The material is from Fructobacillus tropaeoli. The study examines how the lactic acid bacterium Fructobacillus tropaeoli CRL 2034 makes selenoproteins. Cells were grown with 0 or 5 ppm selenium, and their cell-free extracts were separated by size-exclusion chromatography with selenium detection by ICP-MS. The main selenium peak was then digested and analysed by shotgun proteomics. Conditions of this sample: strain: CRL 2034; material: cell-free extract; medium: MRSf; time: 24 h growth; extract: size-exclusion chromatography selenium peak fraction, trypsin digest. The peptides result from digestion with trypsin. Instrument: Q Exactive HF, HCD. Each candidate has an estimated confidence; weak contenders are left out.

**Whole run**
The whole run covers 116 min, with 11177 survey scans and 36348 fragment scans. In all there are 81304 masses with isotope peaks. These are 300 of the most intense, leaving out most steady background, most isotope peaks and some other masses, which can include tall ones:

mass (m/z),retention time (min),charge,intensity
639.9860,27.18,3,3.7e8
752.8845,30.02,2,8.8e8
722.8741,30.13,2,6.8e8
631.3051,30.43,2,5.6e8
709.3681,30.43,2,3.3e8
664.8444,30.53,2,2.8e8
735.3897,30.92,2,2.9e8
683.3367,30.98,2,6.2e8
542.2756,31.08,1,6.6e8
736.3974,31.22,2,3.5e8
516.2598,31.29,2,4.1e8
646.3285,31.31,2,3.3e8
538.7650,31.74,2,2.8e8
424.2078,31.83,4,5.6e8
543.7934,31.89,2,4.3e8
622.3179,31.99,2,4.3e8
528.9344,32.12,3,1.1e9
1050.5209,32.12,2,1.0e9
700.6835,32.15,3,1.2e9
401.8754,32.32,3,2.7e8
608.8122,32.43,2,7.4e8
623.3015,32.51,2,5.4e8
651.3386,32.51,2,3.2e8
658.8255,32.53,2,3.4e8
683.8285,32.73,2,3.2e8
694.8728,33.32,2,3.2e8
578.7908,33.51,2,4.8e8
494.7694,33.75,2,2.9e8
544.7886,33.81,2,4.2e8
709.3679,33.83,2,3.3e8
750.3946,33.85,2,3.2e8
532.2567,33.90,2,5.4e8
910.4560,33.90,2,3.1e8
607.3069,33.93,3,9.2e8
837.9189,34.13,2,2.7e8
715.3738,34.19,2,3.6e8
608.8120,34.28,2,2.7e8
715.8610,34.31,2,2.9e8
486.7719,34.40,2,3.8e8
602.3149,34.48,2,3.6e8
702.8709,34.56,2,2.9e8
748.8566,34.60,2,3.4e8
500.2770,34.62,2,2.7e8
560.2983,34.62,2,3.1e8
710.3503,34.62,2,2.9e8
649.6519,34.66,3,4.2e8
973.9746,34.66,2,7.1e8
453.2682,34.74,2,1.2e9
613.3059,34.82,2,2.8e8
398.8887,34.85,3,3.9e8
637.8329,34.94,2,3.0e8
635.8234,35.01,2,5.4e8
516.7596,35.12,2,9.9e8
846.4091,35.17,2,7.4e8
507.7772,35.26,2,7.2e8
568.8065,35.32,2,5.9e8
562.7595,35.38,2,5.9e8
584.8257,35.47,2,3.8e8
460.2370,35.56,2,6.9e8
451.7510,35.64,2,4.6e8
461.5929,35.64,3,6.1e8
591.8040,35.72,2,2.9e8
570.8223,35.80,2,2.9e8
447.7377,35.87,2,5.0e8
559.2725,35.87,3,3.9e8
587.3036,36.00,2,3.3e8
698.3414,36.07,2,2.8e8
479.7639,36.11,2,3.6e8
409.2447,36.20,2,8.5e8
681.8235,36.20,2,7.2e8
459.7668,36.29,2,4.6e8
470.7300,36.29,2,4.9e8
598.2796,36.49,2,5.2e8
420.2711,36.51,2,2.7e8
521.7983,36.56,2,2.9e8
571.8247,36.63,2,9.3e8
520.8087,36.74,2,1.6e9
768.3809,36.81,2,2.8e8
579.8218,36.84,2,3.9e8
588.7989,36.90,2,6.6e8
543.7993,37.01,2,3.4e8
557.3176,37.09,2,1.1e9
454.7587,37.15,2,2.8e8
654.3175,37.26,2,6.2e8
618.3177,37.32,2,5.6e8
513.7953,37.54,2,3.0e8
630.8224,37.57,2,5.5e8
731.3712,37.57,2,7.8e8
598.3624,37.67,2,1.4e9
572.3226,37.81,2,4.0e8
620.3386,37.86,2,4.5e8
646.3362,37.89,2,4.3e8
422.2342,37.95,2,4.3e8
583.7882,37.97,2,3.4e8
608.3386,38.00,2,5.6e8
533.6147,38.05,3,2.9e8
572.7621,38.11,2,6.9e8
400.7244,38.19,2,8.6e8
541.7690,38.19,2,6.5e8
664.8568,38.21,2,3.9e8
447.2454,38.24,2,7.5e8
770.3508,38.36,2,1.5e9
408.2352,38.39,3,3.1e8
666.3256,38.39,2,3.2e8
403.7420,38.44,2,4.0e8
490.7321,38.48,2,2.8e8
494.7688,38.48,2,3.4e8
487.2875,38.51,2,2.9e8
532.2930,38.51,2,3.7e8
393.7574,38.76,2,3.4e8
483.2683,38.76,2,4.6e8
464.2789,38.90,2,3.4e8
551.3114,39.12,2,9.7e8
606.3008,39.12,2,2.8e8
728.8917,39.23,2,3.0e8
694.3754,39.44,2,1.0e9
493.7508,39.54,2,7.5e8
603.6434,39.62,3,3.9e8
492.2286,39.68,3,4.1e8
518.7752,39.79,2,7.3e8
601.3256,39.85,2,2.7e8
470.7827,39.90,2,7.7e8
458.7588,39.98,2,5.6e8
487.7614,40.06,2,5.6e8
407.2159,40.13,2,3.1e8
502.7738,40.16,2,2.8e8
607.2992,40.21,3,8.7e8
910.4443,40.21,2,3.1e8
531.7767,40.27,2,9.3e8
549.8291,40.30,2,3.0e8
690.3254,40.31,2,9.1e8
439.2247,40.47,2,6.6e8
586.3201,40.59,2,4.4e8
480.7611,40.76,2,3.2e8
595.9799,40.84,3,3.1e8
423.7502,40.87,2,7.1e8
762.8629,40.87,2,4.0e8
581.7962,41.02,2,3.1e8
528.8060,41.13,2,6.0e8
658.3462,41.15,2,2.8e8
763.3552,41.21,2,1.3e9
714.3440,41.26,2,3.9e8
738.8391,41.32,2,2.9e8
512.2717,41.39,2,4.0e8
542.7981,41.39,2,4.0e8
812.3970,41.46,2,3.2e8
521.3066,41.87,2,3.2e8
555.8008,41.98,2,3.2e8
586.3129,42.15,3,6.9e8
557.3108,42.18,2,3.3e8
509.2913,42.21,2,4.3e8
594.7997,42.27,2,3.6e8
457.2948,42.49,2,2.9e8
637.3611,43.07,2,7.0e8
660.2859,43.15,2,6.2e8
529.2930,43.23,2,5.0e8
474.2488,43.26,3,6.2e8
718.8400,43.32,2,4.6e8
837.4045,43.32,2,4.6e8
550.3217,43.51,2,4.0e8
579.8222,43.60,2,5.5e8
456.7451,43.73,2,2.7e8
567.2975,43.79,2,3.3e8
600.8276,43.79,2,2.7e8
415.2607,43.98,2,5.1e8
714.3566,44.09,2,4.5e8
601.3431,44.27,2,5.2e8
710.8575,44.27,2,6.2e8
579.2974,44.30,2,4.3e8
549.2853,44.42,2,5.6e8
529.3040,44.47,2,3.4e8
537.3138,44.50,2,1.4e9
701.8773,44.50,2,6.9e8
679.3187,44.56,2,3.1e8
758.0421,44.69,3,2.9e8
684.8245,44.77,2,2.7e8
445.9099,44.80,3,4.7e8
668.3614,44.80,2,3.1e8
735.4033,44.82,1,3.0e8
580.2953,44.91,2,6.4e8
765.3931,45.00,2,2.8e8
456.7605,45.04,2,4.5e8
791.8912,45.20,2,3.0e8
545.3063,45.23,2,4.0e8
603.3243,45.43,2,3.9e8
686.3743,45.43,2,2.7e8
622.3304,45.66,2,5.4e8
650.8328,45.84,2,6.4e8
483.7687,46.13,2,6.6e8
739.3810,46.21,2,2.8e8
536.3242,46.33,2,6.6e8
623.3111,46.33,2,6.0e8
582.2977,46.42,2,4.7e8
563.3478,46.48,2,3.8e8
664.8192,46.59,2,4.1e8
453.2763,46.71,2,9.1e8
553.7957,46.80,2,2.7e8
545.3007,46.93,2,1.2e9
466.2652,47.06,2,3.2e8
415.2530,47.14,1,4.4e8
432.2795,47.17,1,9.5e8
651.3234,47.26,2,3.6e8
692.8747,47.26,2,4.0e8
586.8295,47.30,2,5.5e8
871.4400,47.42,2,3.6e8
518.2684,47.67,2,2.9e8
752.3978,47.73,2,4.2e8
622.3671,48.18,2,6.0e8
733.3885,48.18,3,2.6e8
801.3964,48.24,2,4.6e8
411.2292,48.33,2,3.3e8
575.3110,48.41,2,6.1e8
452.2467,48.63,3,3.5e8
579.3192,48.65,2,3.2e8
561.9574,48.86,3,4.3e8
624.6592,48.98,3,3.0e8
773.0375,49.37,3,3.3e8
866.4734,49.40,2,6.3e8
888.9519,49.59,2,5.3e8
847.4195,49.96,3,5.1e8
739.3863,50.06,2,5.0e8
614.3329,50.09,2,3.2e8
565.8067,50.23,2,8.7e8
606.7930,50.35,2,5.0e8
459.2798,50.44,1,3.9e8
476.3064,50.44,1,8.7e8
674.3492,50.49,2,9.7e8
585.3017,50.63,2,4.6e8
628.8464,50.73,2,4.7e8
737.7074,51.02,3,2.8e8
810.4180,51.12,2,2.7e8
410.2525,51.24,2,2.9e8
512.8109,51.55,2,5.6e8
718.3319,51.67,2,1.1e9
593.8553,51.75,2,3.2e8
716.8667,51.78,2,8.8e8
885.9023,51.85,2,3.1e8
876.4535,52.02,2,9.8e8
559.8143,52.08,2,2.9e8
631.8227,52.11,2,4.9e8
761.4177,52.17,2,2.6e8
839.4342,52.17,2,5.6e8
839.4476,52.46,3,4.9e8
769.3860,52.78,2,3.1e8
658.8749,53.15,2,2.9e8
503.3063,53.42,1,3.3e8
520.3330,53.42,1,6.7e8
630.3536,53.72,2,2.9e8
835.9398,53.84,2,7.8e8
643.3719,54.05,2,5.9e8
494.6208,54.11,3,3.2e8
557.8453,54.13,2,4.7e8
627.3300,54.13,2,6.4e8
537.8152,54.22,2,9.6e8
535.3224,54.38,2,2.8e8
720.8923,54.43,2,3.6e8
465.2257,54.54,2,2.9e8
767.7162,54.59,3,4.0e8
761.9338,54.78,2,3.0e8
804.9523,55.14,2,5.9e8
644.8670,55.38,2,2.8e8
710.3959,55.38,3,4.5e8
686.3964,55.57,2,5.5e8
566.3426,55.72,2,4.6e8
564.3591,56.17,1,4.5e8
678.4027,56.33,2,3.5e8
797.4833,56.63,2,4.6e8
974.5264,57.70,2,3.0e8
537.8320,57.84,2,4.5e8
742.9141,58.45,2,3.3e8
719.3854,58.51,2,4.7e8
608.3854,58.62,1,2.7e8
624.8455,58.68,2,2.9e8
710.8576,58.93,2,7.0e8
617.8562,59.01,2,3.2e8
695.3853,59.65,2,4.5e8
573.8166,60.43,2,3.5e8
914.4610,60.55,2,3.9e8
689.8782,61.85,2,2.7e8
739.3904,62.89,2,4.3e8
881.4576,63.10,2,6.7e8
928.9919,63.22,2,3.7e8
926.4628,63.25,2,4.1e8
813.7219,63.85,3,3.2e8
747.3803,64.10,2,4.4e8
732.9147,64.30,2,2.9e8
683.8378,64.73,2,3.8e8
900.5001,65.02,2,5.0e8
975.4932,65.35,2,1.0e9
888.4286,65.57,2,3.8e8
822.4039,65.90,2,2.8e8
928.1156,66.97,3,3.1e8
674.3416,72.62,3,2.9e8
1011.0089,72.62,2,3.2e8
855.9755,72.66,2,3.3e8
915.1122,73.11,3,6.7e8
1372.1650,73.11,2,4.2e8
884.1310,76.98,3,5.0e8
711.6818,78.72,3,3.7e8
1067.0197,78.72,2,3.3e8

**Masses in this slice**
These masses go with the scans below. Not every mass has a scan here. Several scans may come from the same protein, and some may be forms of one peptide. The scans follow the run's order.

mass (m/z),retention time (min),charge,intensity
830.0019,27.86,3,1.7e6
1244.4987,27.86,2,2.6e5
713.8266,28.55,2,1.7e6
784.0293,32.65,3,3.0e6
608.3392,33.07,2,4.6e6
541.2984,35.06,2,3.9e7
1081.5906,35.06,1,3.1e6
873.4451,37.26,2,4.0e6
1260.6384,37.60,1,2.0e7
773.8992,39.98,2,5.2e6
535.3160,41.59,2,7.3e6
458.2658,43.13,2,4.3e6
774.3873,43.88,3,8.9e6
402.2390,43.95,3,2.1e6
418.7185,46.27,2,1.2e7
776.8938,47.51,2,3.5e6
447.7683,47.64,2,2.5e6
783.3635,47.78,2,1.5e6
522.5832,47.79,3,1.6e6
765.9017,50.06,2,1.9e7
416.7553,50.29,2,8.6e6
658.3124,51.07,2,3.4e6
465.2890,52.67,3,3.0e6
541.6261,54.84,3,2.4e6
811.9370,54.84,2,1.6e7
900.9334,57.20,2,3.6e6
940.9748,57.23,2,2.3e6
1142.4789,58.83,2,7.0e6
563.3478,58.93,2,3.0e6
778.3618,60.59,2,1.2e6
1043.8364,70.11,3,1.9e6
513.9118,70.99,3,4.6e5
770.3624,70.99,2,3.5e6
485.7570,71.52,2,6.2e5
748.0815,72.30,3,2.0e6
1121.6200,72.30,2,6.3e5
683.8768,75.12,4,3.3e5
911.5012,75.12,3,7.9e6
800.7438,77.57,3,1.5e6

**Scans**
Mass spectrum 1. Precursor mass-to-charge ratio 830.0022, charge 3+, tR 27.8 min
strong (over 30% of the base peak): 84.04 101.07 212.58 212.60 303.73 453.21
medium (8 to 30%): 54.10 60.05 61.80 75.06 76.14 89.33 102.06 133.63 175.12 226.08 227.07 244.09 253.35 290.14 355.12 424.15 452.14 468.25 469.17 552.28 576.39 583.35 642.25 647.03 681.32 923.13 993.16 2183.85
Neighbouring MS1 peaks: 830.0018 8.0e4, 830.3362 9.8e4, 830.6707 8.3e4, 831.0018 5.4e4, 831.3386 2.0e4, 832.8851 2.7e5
Ranked matches: {"[Gln->pyro-Glu]-QDQNEDQHQDEQSNQEVYDR": 0.90}
Peak annotations: 60.05: imm. S; 84.04: a1; 101.07: imm. Q; 102.06: imm. E; 175.12: y1; 227.07: b2; 290.14: y2; 355.12: b3; 452.14: b4-NH3; 453.21: y3; 469.17: b4; 552.28: y4; 681.32: y5

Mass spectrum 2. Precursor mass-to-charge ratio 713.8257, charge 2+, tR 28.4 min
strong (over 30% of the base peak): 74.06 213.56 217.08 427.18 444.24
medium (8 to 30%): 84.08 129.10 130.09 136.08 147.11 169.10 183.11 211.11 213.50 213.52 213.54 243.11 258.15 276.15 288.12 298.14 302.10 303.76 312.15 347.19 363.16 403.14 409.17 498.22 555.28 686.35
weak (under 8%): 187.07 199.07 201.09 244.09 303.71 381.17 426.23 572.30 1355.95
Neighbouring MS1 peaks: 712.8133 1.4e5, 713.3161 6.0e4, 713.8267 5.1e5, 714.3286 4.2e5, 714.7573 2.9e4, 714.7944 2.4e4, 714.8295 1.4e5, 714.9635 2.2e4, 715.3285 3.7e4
Ranked matches: {"[Gln->pyro-Glu]-QVTDADQNQPAEK": 0.99}
Peak annotations: 74.06: imm. T; 84.08: imm. K-NH3; 129.10: y1-H2O; 130.09: y1-NH3; 147.11: y1; 169.10: int(PA); 183.11: a2; 187.07: int(DA); 199.07: int(TD-H2O); 201.09: int(AE); 211.11: b2; 217.08: int(TD); 243.11: int(QN); 244.09: int(DQ); 258.15: y2-H2O; 276.15: y2; 288.12: int(TDA); 298.14: int(PAE); 302.10: int(DAD); 312.15: b3; 347.19: y3; 403.14: int(TDAD); 409.17: b4-H2O; 426.23: y4-H2O; 427.18: b4; 444.24: y4; 498.22: b5; 555.28: y5-NH3; 572.30: y5; 686.35: y6

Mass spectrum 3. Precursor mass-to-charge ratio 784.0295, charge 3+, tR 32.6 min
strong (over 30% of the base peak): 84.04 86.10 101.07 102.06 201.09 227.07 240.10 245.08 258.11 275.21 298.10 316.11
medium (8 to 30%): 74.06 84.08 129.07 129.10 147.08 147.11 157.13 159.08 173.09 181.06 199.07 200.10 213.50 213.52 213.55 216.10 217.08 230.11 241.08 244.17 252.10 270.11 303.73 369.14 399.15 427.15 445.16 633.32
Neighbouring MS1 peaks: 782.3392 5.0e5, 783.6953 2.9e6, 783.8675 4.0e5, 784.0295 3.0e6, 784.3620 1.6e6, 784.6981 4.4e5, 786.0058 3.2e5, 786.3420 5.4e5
Ranked matches: {"EDAEQEQTTAQAALTENEDKK picked at isotope +1": 0.90}
Peak annotations: 74.06: y1++; 84.04: imm. E-H2O; 84.08: imm. K-NH3; 86.10: imm. L/I; 101.07: imm. Q; 102.06: a1; 129.10: y1-H2O; 147.11: y1; 173.09: int(TA); 200.10: int(AQ); 201.09: int(AE); 217.08: a2; 227.07: b2-H2O; 230.11: int(QT); 240.10: int(EQ-H2O); 245.08: b2; 258.11: int(EQ); 275.21: y2; 298.10: b3-H2O; 316.11: b3; 427.15: b4-H2O; 445.16: b4; 633.32: y5

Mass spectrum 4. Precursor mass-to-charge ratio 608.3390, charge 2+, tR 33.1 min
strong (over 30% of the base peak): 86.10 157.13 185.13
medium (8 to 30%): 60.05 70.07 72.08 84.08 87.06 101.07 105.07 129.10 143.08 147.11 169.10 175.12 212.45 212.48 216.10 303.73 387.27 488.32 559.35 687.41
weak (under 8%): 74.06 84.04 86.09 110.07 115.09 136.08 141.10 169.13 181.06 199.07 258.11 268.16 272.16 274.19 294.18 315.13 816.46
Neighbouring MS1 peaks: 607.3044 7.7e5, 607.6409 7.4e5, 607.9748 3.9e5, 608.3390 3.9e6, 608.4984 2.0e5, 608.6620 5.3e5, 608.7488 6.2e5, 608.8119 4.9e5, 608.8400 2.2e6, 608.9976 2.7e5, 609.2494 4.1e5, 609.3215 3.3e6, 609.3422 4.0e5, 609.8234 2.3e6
Ranked matches: {"LASQEQATLVR": 0.99}
Peak annotations: 60.05: imm. S; 72.08: imm. V; 74.06: imm. T; 84.04: imm. E-H2O; 86.10: imm. L/I; 101.07: imm. Q; 157.13: a2; 175.12: y1; 185.13: b2; 216.10: int(SQ); 258.11: int(QE); 272.16: b3; 274.19: y2; 387.27: y3; 488.32: y4; 559.35: y5; 687.41: y6; 816.46: y7

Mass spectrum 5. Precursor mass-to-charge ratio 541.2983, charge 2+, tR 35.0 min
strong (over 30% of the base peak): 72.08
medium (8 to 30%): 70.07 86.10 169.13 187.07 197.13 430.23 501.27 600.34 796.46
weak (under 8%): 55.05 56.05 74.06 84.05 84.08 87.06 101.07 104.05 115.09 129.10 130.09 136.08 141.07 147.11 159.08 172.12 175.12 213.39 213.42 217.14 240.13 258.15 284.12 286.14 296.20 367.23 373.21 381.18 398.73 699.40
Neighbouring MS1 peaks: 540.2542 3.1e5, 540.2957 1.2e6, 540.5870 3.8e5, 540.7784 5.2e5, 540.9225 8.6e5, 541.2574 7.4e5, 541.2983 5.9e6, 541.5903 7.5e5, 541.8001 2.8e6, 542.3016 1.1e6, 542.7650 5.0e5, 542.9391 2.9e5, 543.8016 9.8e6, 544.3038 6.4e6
Ranked matches: {"ADVPVVAGPEK": 0.99}
Peak annotations: 70.07: imm. P; 72.08: imm. V; 84.05: imm. E-H2O; 84.08: imm. K-NH3; 129.10: y1-H2O; 130.09: y1-NH3; 147.11: y1; 159.08: a2; 169.13: int(VP-CO); 187.07: b2; 197.13: int(VP); 258.15: a3; 284.12: int(GPE); 286.14: b3; 296.20: int(VPV); 367.23: int(PVVA); 373.21: y3; 398.73: y8++; 430.23: y4; 501.27: y5; 600.34: y6; 699.40: y7; 796.46: y8

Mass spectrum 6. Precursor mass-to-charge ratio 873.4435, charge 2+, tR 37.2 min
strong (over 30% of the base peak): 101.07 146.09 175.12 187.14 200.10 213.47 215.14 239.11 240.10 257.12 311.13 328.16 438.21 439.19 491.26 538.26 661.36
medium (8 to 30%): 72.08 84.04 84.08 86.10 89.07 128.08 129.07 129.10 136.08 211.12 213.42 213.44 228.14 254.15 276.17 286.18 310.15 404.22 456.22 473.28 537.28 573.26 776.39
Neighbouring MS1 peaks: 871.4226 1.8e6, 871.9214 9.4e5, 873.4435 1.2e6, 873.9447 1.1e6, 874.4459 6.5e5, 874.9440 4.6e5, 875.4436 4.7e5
Ranked matches: {"QQAQVSSIQDGLSQTR": 0.99}
Peak annotations: 72.08: imm. V; 84.04: imm. Q-NH3; 86.10: imm. L/I; 101.07: a1; 175.12: y1; 200.10: int(QA); 228.14: int(QV); 239.11: b2-H2O; 240.10: b2-NH3; 257.12: b2; 276.17: y2; 310.15: b3-H2O; 311.13: b3-NH3; 328.16: b3; 404.22: y3; 438.21: b4-H2O; 439.19: b4-NH3; 456.22: b4; 491.26: y4; 537.28: b5-H2O; 538.26: b5-NH3; 661.36: y6; 776.39: y7

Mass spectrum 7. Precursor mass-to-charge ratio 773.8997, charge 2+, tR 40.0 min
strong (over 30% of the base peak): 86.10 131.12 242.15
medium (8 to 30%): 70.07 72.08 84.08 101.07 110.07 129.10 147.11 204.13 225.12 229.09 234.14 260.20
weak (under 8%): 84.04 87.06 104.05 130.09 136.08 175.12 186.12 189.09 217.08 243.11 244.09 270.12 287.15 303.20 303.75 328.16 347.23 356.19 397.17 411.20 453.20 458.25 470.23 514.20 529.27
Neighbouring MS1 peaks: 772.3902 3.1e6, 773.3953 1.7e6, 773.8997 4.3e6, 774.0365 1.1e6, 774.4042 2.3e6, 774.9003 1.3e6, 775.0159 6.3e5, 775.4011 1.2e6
Ranked matches: {"LQNNVNLM[Oxidation]QELSK": 0.99}
Peak annotations: 72.08: imm. V; 84.04: imm. E-H2O; 84.08: imm. K-NH3; 86.10: imm. L/I; 87.06: imm. N; 101.07: imm. Q; 104.05: imm. M; 129.10: y1-H2O; 130.09: y1-NH3; 147.11: y1; 225.12: b2-NH3; 229.09: int(NN); 234.14: y2; 242.15: b2; 243.11: int(QN); 328.16: int(NNV); 347.23: y3; 356.19: b3; 453.20: b4-NH3; 470.23: b4

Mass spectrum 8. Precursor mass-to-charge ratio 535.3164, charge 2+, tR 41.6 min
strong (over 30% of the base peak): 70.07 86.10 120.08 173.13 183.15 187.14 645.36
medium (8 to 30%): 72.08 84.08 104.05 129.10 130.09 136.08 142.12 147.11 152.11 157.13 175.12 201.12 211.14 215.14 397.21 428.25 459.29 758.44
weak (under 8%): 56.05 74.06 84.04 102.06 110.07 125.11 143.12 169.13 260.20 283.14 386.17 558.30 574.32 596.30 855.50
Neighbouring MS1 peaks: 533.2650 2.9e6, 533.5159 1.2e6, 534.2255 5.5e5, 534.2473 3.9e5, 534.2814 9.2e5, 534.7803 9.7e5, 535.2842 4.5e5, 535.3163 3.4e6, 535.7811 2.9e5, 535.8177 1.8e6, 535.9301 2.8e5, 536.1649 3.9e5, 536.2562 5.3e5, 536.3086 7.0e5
Ranked matches: {"LTPLADQALK": 0.99}
Peak annotations: 70.07: imm. P; 74.06: imm. T; 84.04: imm. Q-NH3; 84.08: imm. K-NH3; 86.10: imm. L/I; 129.10: y1-H2O; 130.09: y1-NH3; 147.11: y1; 183.15: int(PL-CO); 187.14: a2; 211.14: int(PL); 215.14: b2; 260.20: y2; 386.17: int(ADQA); 397.21: int(PLAD); 428.25: y8++; 459.29: y4; 574.32: y5; 596.30: int(PLADQA); 645.36: y6; 758.44: y7; 855.50: y8

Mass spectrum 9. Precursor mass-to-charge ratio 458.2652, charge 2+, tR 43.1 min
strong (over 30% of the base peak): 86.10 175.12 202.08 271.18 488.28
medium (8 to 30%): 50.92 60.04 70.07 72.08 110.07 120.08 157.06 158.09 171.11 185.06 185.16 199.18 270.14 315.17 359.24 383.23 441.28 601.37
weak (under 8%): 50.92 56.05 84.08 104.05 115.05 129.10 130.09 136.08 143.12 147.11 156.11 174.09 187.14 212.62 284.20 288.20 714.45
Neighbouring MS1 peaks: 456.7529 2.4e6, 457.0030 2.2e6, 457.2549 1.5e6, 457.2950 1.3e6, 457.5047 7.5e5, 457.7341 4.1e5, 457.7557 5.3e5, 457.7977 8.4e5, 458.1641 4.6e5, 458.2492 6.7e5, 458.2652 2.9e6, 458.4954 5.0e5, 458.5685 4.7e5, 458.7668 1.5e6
Ranked matches: {"SNIIEAIR": 0.99}
Peak annotations: 60.04: a1; 86.10: imm. L/I; 158.09: y1-NH3; 174.09: a2; 175.12: y1; 185.06: b2-NH3; 202.08: b2; 271.18: y2-NH3; 288.20: y2; 315.17: b3; 359.24: y3; 488.28: y4; 601.37: y5; 714.45: y6

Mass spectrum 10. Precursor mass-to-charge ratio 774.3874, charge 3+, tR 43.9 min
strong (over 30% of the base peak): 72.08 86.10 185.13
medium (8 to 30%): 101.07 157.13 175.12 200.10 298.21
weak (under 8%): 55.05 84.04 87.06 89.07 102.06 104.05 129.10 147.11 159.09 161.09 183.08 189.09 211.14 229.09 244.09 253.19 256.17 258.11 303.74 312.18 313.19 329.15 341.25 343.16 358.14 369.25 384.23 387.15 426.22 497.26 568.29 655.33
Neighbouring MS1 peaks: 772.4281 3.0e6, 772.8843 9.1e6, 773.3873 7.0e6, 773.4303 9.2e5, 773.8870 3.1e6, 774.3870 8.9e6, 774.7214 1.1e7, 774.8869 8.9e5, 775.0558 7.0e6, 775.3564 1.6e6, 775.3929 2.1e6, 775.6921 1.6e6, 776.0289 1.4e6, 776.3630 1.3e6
Ranked matches: {"LALAQEELNNEVVDQSAANHR": 0.90}
Peak annotations: 72.08: imm. V; 84.04: imm. E-H2O; 86.10: imm. L/I; 87.06: imm. N; 101.07: imm. Q; 102.06: imm. E; 157.13: a2; 175.12: y1; 185.13: b2; 200.10: int(AQ); 229.09: int(NN); 244.09: int(NE); 256.17: int(ALA); 258.11: int(QE); 298.21: b3; 312.18: y2; 313.19: int(LAQ); 329.15: int(AQE); 341.25: a4; 343.16: int(NEV); 358.14: int(NNE); 369.25: b4; 384.23: int(ALAQ); 387.15: int(QEE); 426.22: y3; 497.26: y4; 568.29: y5; 655.33: y6

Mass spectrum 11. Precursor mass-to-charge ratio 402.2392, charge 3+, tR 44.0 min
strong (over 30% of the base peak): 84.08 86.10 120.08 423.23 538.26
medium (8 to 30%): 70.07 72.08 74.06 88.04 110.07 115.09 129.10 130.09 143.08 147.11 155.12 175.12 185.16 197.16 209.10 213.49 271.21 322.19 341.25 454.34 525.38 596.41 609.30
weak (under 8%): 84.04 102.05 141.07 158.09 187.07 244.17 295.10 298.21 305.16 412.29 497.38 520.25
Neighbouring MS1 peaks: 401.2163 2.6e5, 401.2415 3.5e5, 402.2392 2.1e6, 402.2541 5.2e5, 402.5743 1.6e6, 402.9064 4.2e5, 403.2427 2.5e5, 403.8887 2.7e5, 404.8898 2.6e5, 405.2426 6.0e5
Ranked matches: {"KVLLAAADTFR": 0.99}
Peak annotations: 72.08: imm. V; 74.06: imm. T; 84.08: imm. K-NH3; 86.10: imm. L/I; 88.04: imm. D; 115.09: int(AA-CO); 120.08: imm. F; 143.08: int(AA); 158.09: y1-NH3; 175.12: y1; 187.07: int(AD); 298.21: int(LLA); 322.19: y2; 341.25: b3; 423.23: y3; 454.34: b4; 497.38: a5; 520.25: y4-H2O; 525.38: b5; 538.26: y4; 596.41: b6; 609.30: y5

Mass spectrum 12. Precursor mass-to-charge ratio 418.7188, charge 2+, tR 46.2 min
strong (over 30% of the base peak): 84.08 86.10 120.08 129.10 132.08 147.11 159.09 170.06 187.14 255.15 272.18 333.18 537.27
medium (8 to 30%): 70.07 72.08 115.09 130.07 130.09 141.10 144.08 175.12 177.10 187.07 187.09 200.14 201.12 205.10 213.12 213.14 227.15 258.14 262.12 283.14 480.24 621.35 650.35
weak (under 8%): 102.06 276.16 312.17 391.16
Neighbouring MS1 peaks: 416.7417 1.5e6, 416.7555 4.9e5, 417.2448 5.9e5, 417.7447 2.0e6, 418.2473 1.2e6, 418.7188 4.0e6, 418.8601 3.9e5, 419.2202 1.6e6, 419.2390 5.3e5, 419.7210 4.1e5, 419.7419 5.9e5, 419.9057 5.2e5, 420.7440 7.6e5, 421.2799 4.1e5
Ranked matches: {"WIGFGEK": 0.99}
Peak annotations: 84.08: imm. K-NH3; 86.10: imm. L/I; 102.06: imm. E; 120.08: imm. F; 129.10: y1-H2O; 130.09: y1-NH3; 147.11: y1; 159.09: imm. W; 177.10: int(GF-CO); 187.07: int(GE); 205.10: int(GF); 258.14: y2-H2O; 262.12: int(GFG); 272.18: a2; 276.16: y2; 333.18: y3; 391.16: int(GFGE); 480.24: y4; 537.27: y5; 650.35: y6

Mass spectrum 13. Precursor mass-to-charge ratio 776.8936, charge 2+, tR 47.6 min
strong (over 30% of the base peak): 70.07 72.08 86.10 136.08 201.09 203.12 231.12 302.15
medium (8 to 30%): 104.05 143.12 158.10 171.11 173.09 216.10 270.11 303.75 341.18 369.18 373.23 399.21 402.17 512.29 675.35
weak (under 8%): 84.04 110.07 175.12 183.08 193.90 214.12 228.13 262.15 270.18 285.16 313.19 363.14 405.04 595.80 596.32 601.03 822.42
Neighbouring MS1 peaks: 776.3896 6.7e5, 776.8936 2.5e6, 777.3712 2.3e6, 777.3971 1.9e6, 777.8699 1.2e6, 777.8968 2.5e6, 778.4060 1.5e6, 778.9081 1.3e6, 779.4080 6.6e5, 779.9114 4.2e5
Ranked matches: no confident match

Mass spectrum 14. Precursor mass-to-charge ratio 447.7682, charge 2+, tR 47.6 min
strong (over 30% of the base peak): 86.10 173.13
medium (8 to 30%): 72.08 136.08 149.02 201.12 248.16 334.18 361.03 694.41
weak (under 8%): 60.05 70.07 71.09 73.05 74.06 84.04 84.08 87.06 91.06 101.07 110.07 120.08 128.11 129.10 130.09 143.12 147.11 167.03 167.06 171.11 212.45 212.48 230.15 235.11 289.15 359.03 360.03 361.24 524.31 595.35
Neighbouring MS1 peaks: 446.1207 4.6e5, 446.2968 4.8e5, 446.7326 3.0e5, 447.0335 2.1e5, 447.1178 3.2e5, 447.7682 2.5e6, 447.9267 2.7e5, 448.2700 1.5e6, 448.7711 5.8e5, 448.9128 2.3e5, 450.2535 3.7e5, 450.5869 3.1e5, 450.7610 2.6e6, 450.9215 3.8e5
Ranked matches: {"SIVAYLTK": 0.99}
Peak annotations: 60.05: a1; 72.08: imm. V; 74.06: imm. T; 84.08: imm. K-NH3; 86.10: imm. L/I; 129.10: y1-H2O; 130.09: y1-NH3; 136.08: imm. Y; 143.12: int(VA-CO); 147.11: y1; 171.11: int(VA); 173.13: a2; 201.12: b2; 230.15: y2-H2O; 235.11: int(AY); 248.16: y2; 334.18: int(VAY); 361.24: y3; 524.31: y4; 595.35: y5; 694.41: y6

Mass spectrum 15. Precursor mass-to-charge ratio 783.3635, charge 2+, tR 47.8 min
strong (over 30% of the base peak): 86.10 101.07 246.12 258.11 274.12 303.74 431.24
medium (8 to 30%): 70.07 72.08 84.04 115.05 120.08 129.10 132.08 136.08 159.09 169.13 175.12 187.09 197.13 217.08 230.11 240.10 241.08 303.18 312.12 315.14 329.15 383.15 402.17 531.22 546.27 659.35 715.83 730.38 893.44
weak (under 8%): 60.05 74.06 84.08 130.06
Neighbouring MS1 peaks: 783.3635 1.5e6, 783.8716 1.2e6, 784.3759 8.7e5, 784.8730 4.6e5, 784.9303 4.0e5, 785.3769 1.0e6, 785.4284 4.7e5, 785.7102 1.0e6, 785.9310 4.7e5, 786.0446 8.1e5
Ranked matches: {"SWQEAAYALDQQR": 0.90}
Peak annotations: 60.05: a1; 84.04: imm. E-H2O; 86.10: imm. L/I; 101.07: imm. Q; 136.08: imm. Y; 159.09: imm. W; 175.12: y1; 230.11: int(QE-CO); 240.10: int(QE-H2O); 246.12: a2; 258.11: int(QE); 274.12: b2; 303.18: y2; 315.14: int(WQ); 329.15: int(QEA); 402.17: b3; 431.24: y3; 531.22: b4; 546.27: y4; 659.35: y5; 730.38: y6; 893.44: y7

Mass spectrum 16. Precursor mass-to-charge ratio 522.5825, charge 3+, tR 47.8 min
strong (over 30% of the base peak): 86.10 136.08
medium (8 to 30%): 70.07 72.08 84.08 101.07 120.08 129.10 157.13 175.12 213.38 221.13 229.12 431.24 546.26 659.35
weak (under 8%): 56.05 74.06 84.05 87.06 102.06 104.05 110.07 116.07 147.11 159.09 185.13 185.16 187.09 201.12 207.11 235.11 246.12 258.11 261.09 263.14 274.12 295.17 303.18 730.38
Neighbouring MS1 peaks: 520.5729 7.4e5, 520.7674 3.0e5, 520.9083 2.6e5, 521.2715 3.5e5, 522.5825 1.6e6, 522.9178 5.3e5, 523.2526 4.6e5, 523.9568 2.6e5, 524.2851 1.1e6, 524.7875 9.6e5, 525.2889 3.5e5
The same neutral mass as scan 15, at another charge and at about the same time. Shared peaks include scan 15's b2, y1, y2, y3, y4, y5 and y6.
Ranked matches: {"SWQEAAYALDQQR": 0.99}
Peak annotations: 84.05: imm. E-H2O; 86.10: imm. L/I; 101.07: imm. Q; 102.06: imm. E; 136.08: imm. Y; 157.13: int(AL-CO); 159.09: imm. W; 175.12: y1; 185.13: int(AL); 201.12: int(LD-CO); 207.11: int(AY-CO); 229.12: int(LD); 235.11: int(AY); 246.12: a2; 258.11: int(QE); 274.12: b2; 303.18: y2; 431.24: y3; 546.26: y4; 659.35: y5; 730.38: y6

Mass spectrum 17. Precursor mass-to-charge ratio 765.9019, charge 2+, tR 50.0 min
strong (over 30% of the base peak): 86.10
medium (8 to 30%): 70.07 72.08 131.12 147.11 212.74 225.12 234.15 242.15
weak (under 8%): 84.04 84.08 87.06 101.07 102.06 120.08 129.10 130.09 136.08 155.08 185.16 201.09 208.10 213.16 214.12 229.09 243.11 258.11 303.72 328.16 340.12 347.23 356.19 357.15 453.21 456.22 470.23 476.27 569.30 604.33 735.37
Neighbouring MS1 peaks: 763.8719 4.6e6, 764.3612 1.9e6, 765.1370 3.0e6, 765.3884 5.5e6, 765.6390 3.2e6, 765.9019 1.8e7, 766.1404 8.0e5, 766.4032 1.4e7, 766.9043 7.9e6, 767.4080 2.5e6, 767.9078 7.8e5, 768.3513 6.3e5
Relative to scan 7, the neutral mass is about 16.00 Da lighter. Recurring here: that scan's b2, b3, b4, y1, y2 and y3.
Ranked matches: {"LQNNVNLMQELSK": 0.99}
Peak annotations: 72.08: imm. V; 84.04: imm. E-H2O; 84.08: imm. K-NH3; 86.10: imm. L/I; 87.06: imm. N; 101.07: imm. Q; 102.06: imm. E; 129.10: y1-H2O; 130.09: y1-NH3; 147.11: y1; 214.12: int(NV); 225.12: b2-NH3; 229.09: int(NN); 234.15: y2; 242.15: b2; 243.11: int(QN); 258.11: int(QE); 328.16: int(NNV); 347.23: y3; 356.19: b3; 453.21: b4-NH3; 456.22: int(QNNV); 470.23: b4; 476.27: y4; 569.30: b5; 604.33: y5; 735.37: y6

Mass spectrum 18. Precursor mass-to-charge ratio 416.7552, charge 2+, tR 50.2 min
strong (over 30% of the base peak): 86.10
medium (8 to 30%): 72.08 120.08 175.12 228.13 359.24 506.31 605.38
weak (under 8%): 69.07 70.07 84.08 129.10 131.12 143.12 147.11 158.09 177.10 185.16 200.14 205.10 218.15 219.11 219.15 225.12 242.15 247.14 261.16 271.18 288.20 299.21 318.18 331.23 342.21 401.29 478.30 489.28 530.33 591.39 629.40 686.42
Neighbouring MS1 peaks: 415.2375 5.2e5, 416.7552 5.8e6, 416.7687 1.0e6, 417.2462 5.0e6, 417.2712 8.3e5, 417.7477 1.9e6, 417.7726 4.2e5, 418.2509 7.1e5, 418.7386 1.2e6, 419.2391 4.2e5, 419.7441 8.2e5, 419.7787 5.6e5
Ranked matches: {"GGIVFAIR": 0.99}
Peak annotations: 72.08: imm. V; 86.10: imm. L/I; 120.08: imm. F; 158.09: y1-NH3; 175.12: y1; 200.14: a3; 219.11: int(FA); 219.15: int(VF-CO); 228.13: b3; 247.14: int(VF); 271.18: y2-NH3; 288.20: y2; 318.18: int(VFA); 342.21: y3-NH3; 359.24: y3; 489.28: y4-NH3; 506.31: y4; 605.38: y5
Looks chimeric with: FGVEILR (2+), giving 205.10: b2; 401.29: y3; 530.33: y4; 629.40: y5; 686.42: y6

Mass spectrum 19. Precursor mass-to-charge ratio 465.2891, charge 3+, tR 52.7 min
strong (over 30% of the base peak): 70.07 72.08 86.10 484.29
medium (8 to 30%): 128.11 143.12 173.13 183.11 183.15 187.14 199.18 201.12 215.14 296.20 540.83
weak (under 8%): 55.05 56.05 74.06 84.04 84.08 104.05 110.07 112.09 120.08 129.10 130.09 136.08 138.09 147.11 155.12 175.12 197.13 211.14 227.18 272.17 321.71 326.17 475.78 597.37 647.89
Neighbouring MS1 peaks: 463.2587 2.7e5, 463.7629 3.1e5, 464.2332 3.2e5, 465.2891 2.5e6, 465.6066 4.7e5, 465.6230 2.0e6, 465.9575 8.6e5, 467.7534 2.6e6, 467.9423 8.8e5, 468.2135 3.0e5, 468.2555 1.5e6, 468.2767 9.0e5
Ranked matches: {"VTLLPIDTIRPR": 0.99}
Peak annotations: 70.07: imm. P; 72.08: imm. V; 74.06: imm. T; 86.10: imm. L/I; 112.09: imm. R-NH3; 173.13: a2; 175.12: y1; 183.11: b2-H2O; 183.15: int(LP-CO); 187.14: int(TL-CO); 197.13: int(TL-H2O); 199.18: int(LL-CO); 201.12: b2; 211.14: int(LP); 215.14: int(TL); 227.18: int(LL); 272.17: y2; 296.20: b3-H2O; 321.71: y5++; 326.17: int(PID); 475.78: y8-NH3++; 484.29: y8++; 540.83: y9++; 597.37: y10++; 647.89: y11++

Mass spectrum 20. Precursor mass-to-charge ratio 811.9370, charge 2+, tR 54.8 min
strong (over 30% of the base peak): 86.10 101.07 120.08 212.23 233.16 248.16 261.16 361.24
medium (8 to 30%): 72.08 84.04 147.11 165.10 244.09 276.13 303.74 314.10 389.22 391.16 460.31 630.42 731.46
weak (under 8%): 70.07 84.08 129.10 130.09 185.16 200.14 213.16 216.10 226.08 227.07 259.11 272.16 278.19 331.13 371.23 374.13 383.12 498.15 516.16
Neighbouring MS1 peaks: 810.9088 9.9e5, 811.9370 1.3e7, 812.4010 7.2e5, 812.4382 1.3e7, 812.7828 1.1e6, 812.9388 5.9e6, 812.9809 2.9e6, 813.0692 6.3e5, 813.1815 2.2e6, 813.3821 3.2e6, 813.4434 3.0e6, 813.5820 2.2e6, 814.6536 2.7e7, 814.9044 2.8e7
Ranked matches: {"LFQDSSDVTGIVLTK": 0.99}
Peak annotations: 72.08: imm. V; 84.04: imm. Q-NH3; 84.08: imm. K-NH3; 86.10: imm. L/I; 101.07: imm. Q; 120.08: imm. F; 129.10: y1-H2O; 130.09: y1-NH3; 147.11: y1; 185.16: int(IV-CO); 213.16: int(IV); 216.10: int(QD-CO); 233.16: a2; 244.09: int(QD); 248.16: y2; 261.16: b2; 272.16: int(TGI); 276.13: int(FQ); 331.13: int(QDS); 361.24: y3; 371.23: int(VTGI); 389.22: b3; 391.16: int(FQD); 460.31: y4; 630.42: y6; 731.46: y7

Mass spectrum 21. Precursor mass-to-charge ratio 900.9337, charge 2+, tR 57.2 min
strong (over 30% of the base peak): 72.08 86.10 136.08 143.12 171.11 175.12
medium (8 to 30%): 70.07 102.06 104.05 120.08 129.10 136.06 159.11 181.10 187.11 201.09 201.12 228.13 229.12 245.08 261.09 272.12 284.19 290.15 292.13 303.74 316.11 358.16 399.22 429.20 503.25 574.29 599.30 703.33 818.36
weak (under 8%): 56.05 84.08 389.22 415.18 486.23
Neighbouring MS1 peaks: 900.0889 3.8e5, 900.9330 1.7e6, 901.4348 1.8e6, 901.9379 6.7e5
Ranked matches: {"AVLDEAEAALDEANVDR": 0.99}
Peak annotations: 72.08: imm. V; 86.10: imm. L/I; 102.06: imm. E; 143.12: a2; 171.11: b2; 175.12: y1; 201.09: int(EA); 201.12: int(LD-CO); 229.12: int(LD); 245.08: int(DE); 272.12: int(AEA); 284.19: b3; 290.15: y2; 316.11: int(DEA); 358.16: int(LDE); 389.22: y3; 399.22: b4; 429.20: int(LDEA); 486.23: y4-NH3; 503.25: y4; 574.29: y5; 599.30: b6; 703.33: y6; 818.36: y7

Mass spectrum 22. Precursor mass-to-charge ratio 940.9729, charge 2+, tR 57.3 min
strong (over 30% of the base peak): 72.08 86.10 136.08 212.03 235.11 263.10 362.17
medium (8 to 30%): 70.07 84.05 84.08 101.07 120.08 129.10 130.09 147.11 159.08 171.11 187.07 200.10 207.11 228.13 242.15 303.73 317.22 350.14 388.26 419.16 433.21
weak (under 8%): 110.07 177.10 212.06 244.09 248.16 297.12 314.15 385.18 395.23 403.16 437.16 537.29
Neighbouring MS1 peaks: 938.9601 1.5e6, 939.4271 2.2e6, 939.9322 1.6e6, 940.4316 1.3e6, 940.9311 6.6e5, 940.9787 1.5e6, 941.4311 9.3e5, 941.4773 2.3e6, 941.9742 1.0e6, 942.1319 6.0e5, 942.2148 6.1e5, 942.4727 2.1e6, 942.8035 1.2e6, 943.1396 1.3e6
Ranked matches: {"DFVAQGQQVDYELAGLK": 0.90}
Peak annotations: 72.08: imm. V; 84.05: imm. E-H2O; 84.08: imm. K-NH3; 86.10: imm. L/I; 101.07: imm. Q; 120.08: imm. F; 129.10: y1-H2O; 130.09: y1-NH3; 136.08: imm. Y; 147.11: y1; 171.11: int(VA); 200.10: int(AQ); 228.13: int(QV); 235.11: a2; 242.15: int(LAG); 263.10: b2; 314.15: int(QGQ); 317.22: y3; 362.17: b3; 388.26: y4; 433.21: b4

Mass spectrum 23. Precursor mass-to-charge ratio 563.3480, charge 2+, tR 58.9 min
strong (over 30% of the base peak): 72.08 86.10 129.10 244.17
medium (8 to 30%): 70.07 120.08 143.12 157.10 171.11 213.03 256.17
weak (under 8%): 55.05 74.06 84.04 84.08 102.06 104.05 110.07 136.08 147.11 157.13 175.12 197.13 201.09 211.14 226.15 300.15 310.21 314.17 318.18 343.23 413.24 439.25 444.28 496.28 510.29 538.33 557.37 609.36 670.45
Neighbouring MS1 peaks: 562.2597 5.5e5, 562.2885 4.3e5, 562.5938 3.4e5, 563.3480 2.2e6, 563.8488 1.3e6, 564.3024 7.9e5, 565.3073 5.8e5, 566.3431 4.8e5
Ranked matches: {"GVVAELLTVPK": 0.99}
Peak annotations: 70.07: imm. P; 72.08: imm. V; 74.06: imm. T; 84.04: imm. E-H2O; 84.08: imm. K-NH3; 86.10: imm. L/I; 102.06: imm. E; 129.10: a2; 143.12: int(VA-CO); 147.11: y1; 157.10: b2; 171.11: int(VA); 197.13: int(VP); 201.09: int(AE); 226.15: y2-H2O; 244.17: y2; 256.17: b3; 300.15: int(VAE); 314.17: int(AEL); 343.23: y3; 413.24: int(VAEL); 444.28: y4; 557.37: y5; 670.45: y6

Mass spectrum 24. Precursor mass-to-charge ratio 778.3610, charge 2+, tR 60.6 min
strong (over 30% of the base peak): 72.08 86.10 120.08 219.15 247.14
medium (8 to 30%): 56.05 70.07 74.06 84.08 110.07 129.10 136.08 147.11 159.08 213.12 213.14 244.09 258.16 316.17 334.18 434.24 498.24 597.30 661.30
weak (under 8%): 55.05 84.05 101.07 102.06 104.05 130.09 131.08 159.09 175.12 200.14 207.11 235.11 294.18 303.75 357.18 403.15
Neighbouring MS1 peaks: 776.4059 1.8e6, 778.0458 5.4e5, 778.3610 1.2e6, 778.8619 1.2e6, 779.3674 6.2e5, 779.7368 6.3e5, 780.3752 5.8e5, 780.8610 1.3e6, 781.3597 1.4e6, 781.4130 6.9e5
Ranked matches: {"VFSAEDFVYGM[Oxidation]FK": 0.99}
Peak annotations: 72.08: imm. V; 84.05: imm. E-H2O; 84.08: imm. K-NH3; 102.06: imm. E; 104.05: imm. M; 120.08: imm. F; 129.10: y1-H2O; 130.09: y1-NH3; 131.08: int(SA-CO); 136.08: imm. Y; 147.11: y1; 159.08: int(SA); 207.11: int(FS-CO); 219.15: a2; 235.11: int(FS); 247.14: b2; 294.18: y2; 316.17: b3-H2O; 334.18: b3; 434.24: y4-CH4SO; 498.24: y4; 597.30: y5-CH4SO; 661.30: y5

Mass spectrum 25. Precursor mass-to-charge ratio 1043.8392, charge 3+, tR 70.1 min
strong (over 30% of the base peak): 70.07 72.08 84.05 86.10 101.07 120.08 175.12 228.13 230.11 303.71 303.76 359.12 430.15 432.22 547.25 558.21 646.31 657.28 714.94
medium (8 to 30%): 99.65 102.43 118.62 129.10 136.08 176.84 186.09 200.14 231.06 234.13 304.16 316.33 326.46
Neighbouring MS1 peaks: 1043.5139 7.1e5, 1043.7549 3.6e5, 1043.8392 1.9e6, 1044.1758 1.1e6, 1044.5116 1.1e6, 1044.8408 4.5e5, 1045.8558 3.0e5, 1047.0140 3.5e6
Ranked matches: {"DDQAQVEETQADLTQVQGQLTALVDQER picked at isotope +1": 0.90}
Peak annotations: 72.08: imm. V; 84.05: imm. E-H2O; 86.10: imm. L/I; 101.07: imm. Q; 175.12: y1; 186.09: int(QG); 200.14: int(QV-CO); 228.13: int(QV); 230.11: int(TQ); 231.06: b2; 304.16: y2; 359.12: b3; 430.15: b4; 432.22: y3; 547.25: y4; 558.21: b5; 646.31: y5; 657.28: b6

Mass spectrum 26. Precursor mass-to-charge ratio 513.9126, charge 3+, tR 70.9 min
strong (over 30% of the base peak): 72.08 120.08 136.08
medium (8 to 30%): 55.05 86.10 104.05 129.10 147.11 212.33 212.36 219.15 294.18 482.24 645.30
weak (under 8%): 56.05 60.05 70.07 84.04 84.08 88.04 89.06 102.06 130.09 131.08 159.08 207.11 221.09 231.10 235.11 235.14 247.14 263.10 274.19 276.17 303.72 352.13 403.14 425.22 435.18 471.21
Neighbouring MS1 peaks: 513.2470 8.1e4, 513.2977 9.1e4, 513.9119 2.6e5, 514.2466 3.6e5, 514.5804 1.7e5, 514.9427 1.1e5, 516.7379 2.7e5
Against scan 24, the neutral mass is about 15.99 Da lighter. The peaks in common include that scan's b2, y1 and y2. Moved by the same mass: scan 24's y4 to 482.24, y5 to 645.30.
Ranked matches: {"VFSAEDFVYGMFK": 0.99}
Peak annotations: 60.05: imm. S; 72.08: imm. V; 84.04: imm. E-H2O; 84.08: imm. K-NH3; 88.04: imm. D; 102.06: imm. E; 104.05: imm. M; 120.08: imm. F; 129.10: y1-H2O; 130.09: y1-NH3; 131.08: int(SA-CO); 136.08: imm. Y; 147.11: y1; 159.08: int(SA); 207.11: int(FS-CO); 219.15: a2; 221.09: int(YG); 235.11: int(FS); 247.14: b2; 263.10: int(DF); 276.17: y2-H2O; 294.18: y2; 352.13: int(YGM); 403.14: int(SAED); 425.22: y3; 435.18: int(FSAE); 482.24: y4; 645.30: y5

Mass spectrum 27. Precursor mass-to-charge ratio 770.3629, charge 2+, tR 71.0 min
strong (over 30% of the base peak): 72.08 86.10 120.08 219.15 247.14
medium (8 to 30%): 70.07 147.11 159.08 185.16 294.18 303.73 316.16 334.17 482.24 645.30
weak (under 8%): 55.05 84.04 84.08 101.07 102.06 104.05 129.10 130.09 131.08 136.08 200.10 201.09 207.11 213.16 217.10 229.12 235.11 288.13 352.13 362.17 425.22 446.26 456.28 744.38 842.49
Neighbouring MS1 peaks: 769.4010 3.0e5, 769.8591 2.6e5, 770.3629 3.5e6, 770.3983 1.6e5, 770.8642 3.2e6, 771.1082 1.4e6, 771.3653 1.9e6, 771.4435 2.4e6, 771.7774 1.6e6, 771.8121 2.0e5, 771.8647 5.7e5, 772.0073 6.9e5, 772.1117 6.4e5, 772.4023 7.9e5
The same neutral mass as scan 26, in a different charge state and at about the same time. Shared peaks include that scan's b2, y1, y2, y3, y4 and y5.
Ranked matches: {"VFSAEDFVYGMFK": 0.99}
Peak annotations: 72.08: imm. V; 84.04: imm. E-H2O; 84.08: imm. K-NH3; 102.06: imm. E; 104.05: imm. M; 120.08: imm. F; 129.10: y1-H2O; 130.09: y1-NH3; 131.08: int(SA-CO); 136.08: imm. Y; 147.11: y1; 159.08: int(SA); 201.09: int(AE); 207.11: int(FS-CO); 217.10: int(FS-H2O); 219.15: a2; 235.11: int(FS); 247.14: b2; 294.18: y2; 316.16: b3-H2O; 334.17: b3; 352.13: int(YGM); 362.17: int(DFV); 425.22: y3; 482.24: y4; 645.30: y5; 744.38: y6

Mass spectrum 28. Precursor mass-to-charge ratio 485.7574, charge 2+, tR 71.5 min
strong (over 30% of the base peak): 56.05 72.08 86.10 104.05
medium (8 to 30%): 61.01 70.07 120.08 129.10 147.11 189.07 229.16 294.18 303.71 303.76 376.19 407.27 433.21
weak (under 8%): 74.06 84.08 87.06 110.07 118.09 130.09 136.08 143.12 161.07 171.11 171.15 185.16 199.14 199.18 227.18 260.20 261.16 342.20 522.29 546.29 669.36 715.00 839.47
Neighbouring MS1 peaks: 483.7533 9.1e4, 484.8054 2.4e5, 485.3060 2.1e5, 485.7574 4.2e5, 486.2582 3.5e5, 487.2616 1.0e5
Ranked matches: {"MGLFDIFK": 0.99}
Peak annotations: 84.08: imm. K-NH3; 86.10: imm. L/I; 104.05: imm. M; 120.08: imm. F; 129.10: y1-H2O; 130.09: y1-NH3; 143.12: int(GL-CO); 147.11: y1; 161.07: a2; 171.11: int(GL); 189.07: b2; 261.16: int(LF); 294.18: y2; 376.19: int(LFD); 407.27: y3; 433.21: int(GLFD); 522.29: y4; 669.36: y5; 839.47: y7

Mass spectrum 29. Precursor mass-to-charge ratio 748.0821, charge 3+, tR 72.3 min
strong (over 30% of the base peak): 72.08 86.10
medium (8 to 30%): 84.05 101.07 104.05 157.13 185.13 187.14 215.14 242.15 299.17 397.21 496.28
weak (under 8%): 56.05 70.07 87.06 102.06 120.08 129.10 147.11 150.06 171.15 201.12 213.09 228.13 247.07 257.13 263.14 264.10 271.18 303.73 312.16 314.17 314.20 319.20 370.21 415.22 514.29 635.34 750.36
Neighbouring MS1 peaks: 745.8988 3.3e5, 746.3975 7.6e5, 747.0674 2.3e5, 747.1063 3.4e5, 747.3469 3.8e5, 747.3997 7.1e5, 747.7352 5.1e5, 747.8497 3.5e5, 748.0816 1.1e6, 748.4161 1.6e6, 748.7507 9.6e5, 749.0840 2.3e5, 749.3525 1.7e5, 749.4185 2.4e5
Ranked matches: {"AIETVLGGALQQIVVDSTQTAK": 0.90}
Peak annotations: 72.08: imm. V; 84.05: imm. E-H2O; 86.10: imm. L/I; 101.07: imm. Q; 102.06: imm. E; 129.10: y1-H2O; 147.11: y1; 157.13: a2; 185.13: b2; 201.12: y2-NH3; 228.13: int(LGG); 242.15: int(LQ); 257.13: int(QQ); 299.17: int(LGGA); 314.17: b3; 319.20: y3; 370.21: int(LQQ); 397.21: b4-H2O; 415.22: b4; 496.28: b5-H2O; 514.29: b5; 635.34: y6; 750.36: y7

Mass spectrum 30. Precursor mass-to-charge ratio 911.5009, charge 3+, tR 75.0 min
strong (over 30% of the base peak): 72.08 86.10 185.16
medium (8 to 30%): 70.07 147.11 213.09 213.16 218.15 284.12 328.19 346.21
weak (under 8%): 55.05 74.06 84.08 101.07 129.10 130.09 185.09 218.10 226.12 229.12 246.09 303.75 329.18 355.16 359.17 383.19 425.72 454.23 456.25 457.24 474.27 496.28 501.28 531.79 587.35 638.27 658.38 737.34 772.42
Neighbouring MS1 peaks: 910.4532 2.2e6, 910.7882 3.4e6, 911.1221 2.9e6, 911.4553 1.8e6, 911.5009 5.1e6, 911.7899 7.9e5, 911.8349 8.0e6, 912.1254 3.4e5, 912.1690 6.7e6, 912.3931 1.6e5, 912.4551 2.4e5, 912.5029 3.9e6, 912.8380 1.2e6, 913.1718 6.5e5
Ranked matches: {"VLPDAPQEVLLVLDATTGQNALQQAK": 0.90}
Peak annotations: 70.07: imm. P; 72.08: imm. V; 74.06: y1++; 84.08: imm. K-NH3; 86.10: imm. L/I; 101.07: imm. Q; 129.10: y1-H2O; 130.09: y1-NH3; 147.11: y1; 185.09: int(PD-CO); 185.16: a2; 213.09: int(PD); 213.16: b2; 218.15: y2; 226.12: int(PQ); 229.12: int(EV); 284.12: int(PDA); 329.18: y3-NH3; 346.21: y3; 355.16: int(PQE); 454.23: int(PQEV); 456.25: y4-H2O; 457.24: y4-NH3; 474.27: y4; 496.28: b5; 587.35: y5; 638.27: int(PDAPQE); 658.38: y6

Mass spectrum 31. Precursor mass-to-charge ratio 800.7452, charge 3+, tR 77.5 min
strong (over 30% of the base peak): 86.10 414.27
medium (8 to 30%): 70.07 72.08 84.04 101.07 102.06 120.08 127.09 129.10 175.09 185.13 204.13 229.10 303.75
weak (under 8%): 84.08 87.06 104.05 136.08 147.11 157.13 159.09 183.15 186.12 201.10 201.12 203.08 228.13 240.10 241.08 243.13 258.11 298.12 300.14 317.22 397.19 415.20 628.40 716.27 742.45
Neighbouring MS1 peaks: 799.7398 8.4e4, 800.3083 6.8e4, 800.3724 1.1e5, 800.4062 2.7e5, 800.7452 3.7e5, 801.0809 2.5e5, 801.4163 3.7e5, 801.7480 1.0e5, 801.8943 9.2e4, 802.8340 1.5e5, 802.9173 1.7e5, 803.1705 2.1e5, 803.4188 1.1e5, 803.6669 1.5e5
Ranked matches: {"AMPMSVWQNLEEQLNTLPLGK picked at isotope +1": 0.90}
Peak annotations: 70.07: imm. P; 72.08: imm. V; 84.04: imm. E-H2O; 84.08: imm. K-NH3; 86.10: imm. L/I; 87.06: imm. N; 101.07: imm. Q; 102.06: imm. E; 104.05: imm. M; 129.10: y1-H2O; 147.11: y1; 159.09: imm. W; 175.09: a2; 186.12: y2-H2O; 201.10: int(MP-CO); 203.08: b2; 204.13: y2; 228.13: int(NL); 229.10: int(MP); 240.10: int(EQ-H2O); 243.13: int(LE); 258.11: int(EQ); 300.14: b3; 317.22: y3; 414.27: y4; 628.40: y6; 742.45: y7

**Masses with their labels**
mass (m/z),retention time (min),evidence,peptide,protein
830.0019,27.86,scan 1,[Gln->pyro-Glu]-QDQNEDQHQDEQSNQEVYDR,ftsY
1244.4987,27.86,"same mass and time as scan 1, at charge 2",[Gln->pyro-Glu]-QDQNEDQHQDEQSNQEVYDR,ftsY
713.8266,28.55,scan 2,[Gln->pyro-Glu]-QVTDADQNQPAEK,ftsY
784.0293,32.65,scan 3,EDAEQEQTTAQAALTENEDKK picked at isotope +1,smc
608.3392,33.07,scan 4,LASQEQATLVR,smc
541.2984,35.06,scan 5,ADVPVVAGPEK,ftsY
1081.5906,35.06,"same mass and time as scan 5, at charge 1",ADVPVVAGPEK,ftsY
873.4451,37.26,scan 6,QQAQVSSIQDGLSQTR,smc
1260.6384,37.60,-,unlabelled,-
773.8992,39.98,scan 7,LQNNVNLM[Oxidation]QELSK,ftsY
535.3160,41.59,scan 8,LTPLADQALK,smc
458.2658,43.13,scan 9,SNIIEAIR,smc
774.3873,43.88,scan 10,LALAQEELNNEVVDQSAANHR,smc
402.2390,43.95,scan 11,KVLLAAADTFR,ftsY
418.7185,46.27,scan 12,WIGFGEK,ftsY
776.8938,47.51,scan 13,unlabelled,-
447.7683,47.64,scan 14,SIVAYLTK,smc
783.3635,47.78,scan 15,SWQEAAYALDQQR,smc
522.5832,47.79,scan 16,SWQEAAYALDQQR,smc
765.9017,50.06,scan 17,LQNNVNLMQELSK,ftsY
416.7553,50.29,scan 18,GGIVFAIR,ftsY
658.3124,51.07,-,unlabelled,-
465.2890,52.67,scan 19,VTLLPIDTIRPR,smc
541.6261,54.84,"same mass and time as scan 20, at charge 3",LFQDSSDVTGIVLTK,ftsY
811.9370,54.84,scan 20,LFQDSSDVTGIVLTK,ftsY
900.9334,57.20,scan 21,AVLDEAEAALDEANVDR,smc
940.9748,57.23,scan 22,DFVAQGQQVDYELAGLK,smc
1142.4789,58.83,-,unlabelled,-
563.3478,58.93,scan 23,GVVAELLTVPK,smc
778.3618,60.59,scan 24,VFSAEDFVYGM[Oxidation]FK,ftsY
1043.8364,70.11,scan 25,DDQAQVEETQADLTQVQGQLTALVDQER picked at isotope +1,smc
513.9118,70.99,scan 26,VFSAEDFVYGMFK,ftsY
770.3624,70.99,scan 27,VFSAEDFVYGMFK,ftsY
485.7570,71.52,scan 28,MGLFDIFK,ftsY
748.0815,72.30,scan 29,AIETVLGGALQQIVVDSTQTAK,smc
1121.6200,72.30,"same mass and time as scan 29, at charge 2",AIETVLGGALQQIVVDSTQTAK,smc
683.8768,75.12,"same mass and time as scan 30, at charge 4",VLPDAPQEVLLVLDATTGQNALQQAK,ftsY
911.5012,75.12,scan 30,VLPDAPQEVLLVLDATTGQNALQQAK,ftsY
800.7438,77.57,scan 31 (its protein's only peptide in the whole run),AMPMSVWQNLEEQLNTLPLGK picked at isotope +1,mraZ (rests on one peptide)

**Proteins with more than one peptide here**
- Scans 1, 2, 5, 7, 11, 12, 17, 18, 20, 24, 26, 27, 28 and 30: 11 peptides of Signal recognition particle receptor FtsY (ftsY, A0A3F3HDJ5). These scans cover residues 1-8, 37-49, 120-139, 267-277, 291-301, 331-343, 351-391, 398-405, 414-420 and 426-438 of its 441 residues.
- Scans 3, 4, 6, 8, 9, 10, 14, 15, 16, 19, 21, 22, 23, 25 and 29: 14 peptides of Chromosome partition protein Smc (smc, A0A3F3H9D6). These scans cover residues 38-45, 202-211, 258-273, 306-316, 327-354, 476-488, 524-534, 539-568, 574-585, 723-739, 764-784, 909-929 and 1113-1129 of its 1185 residues.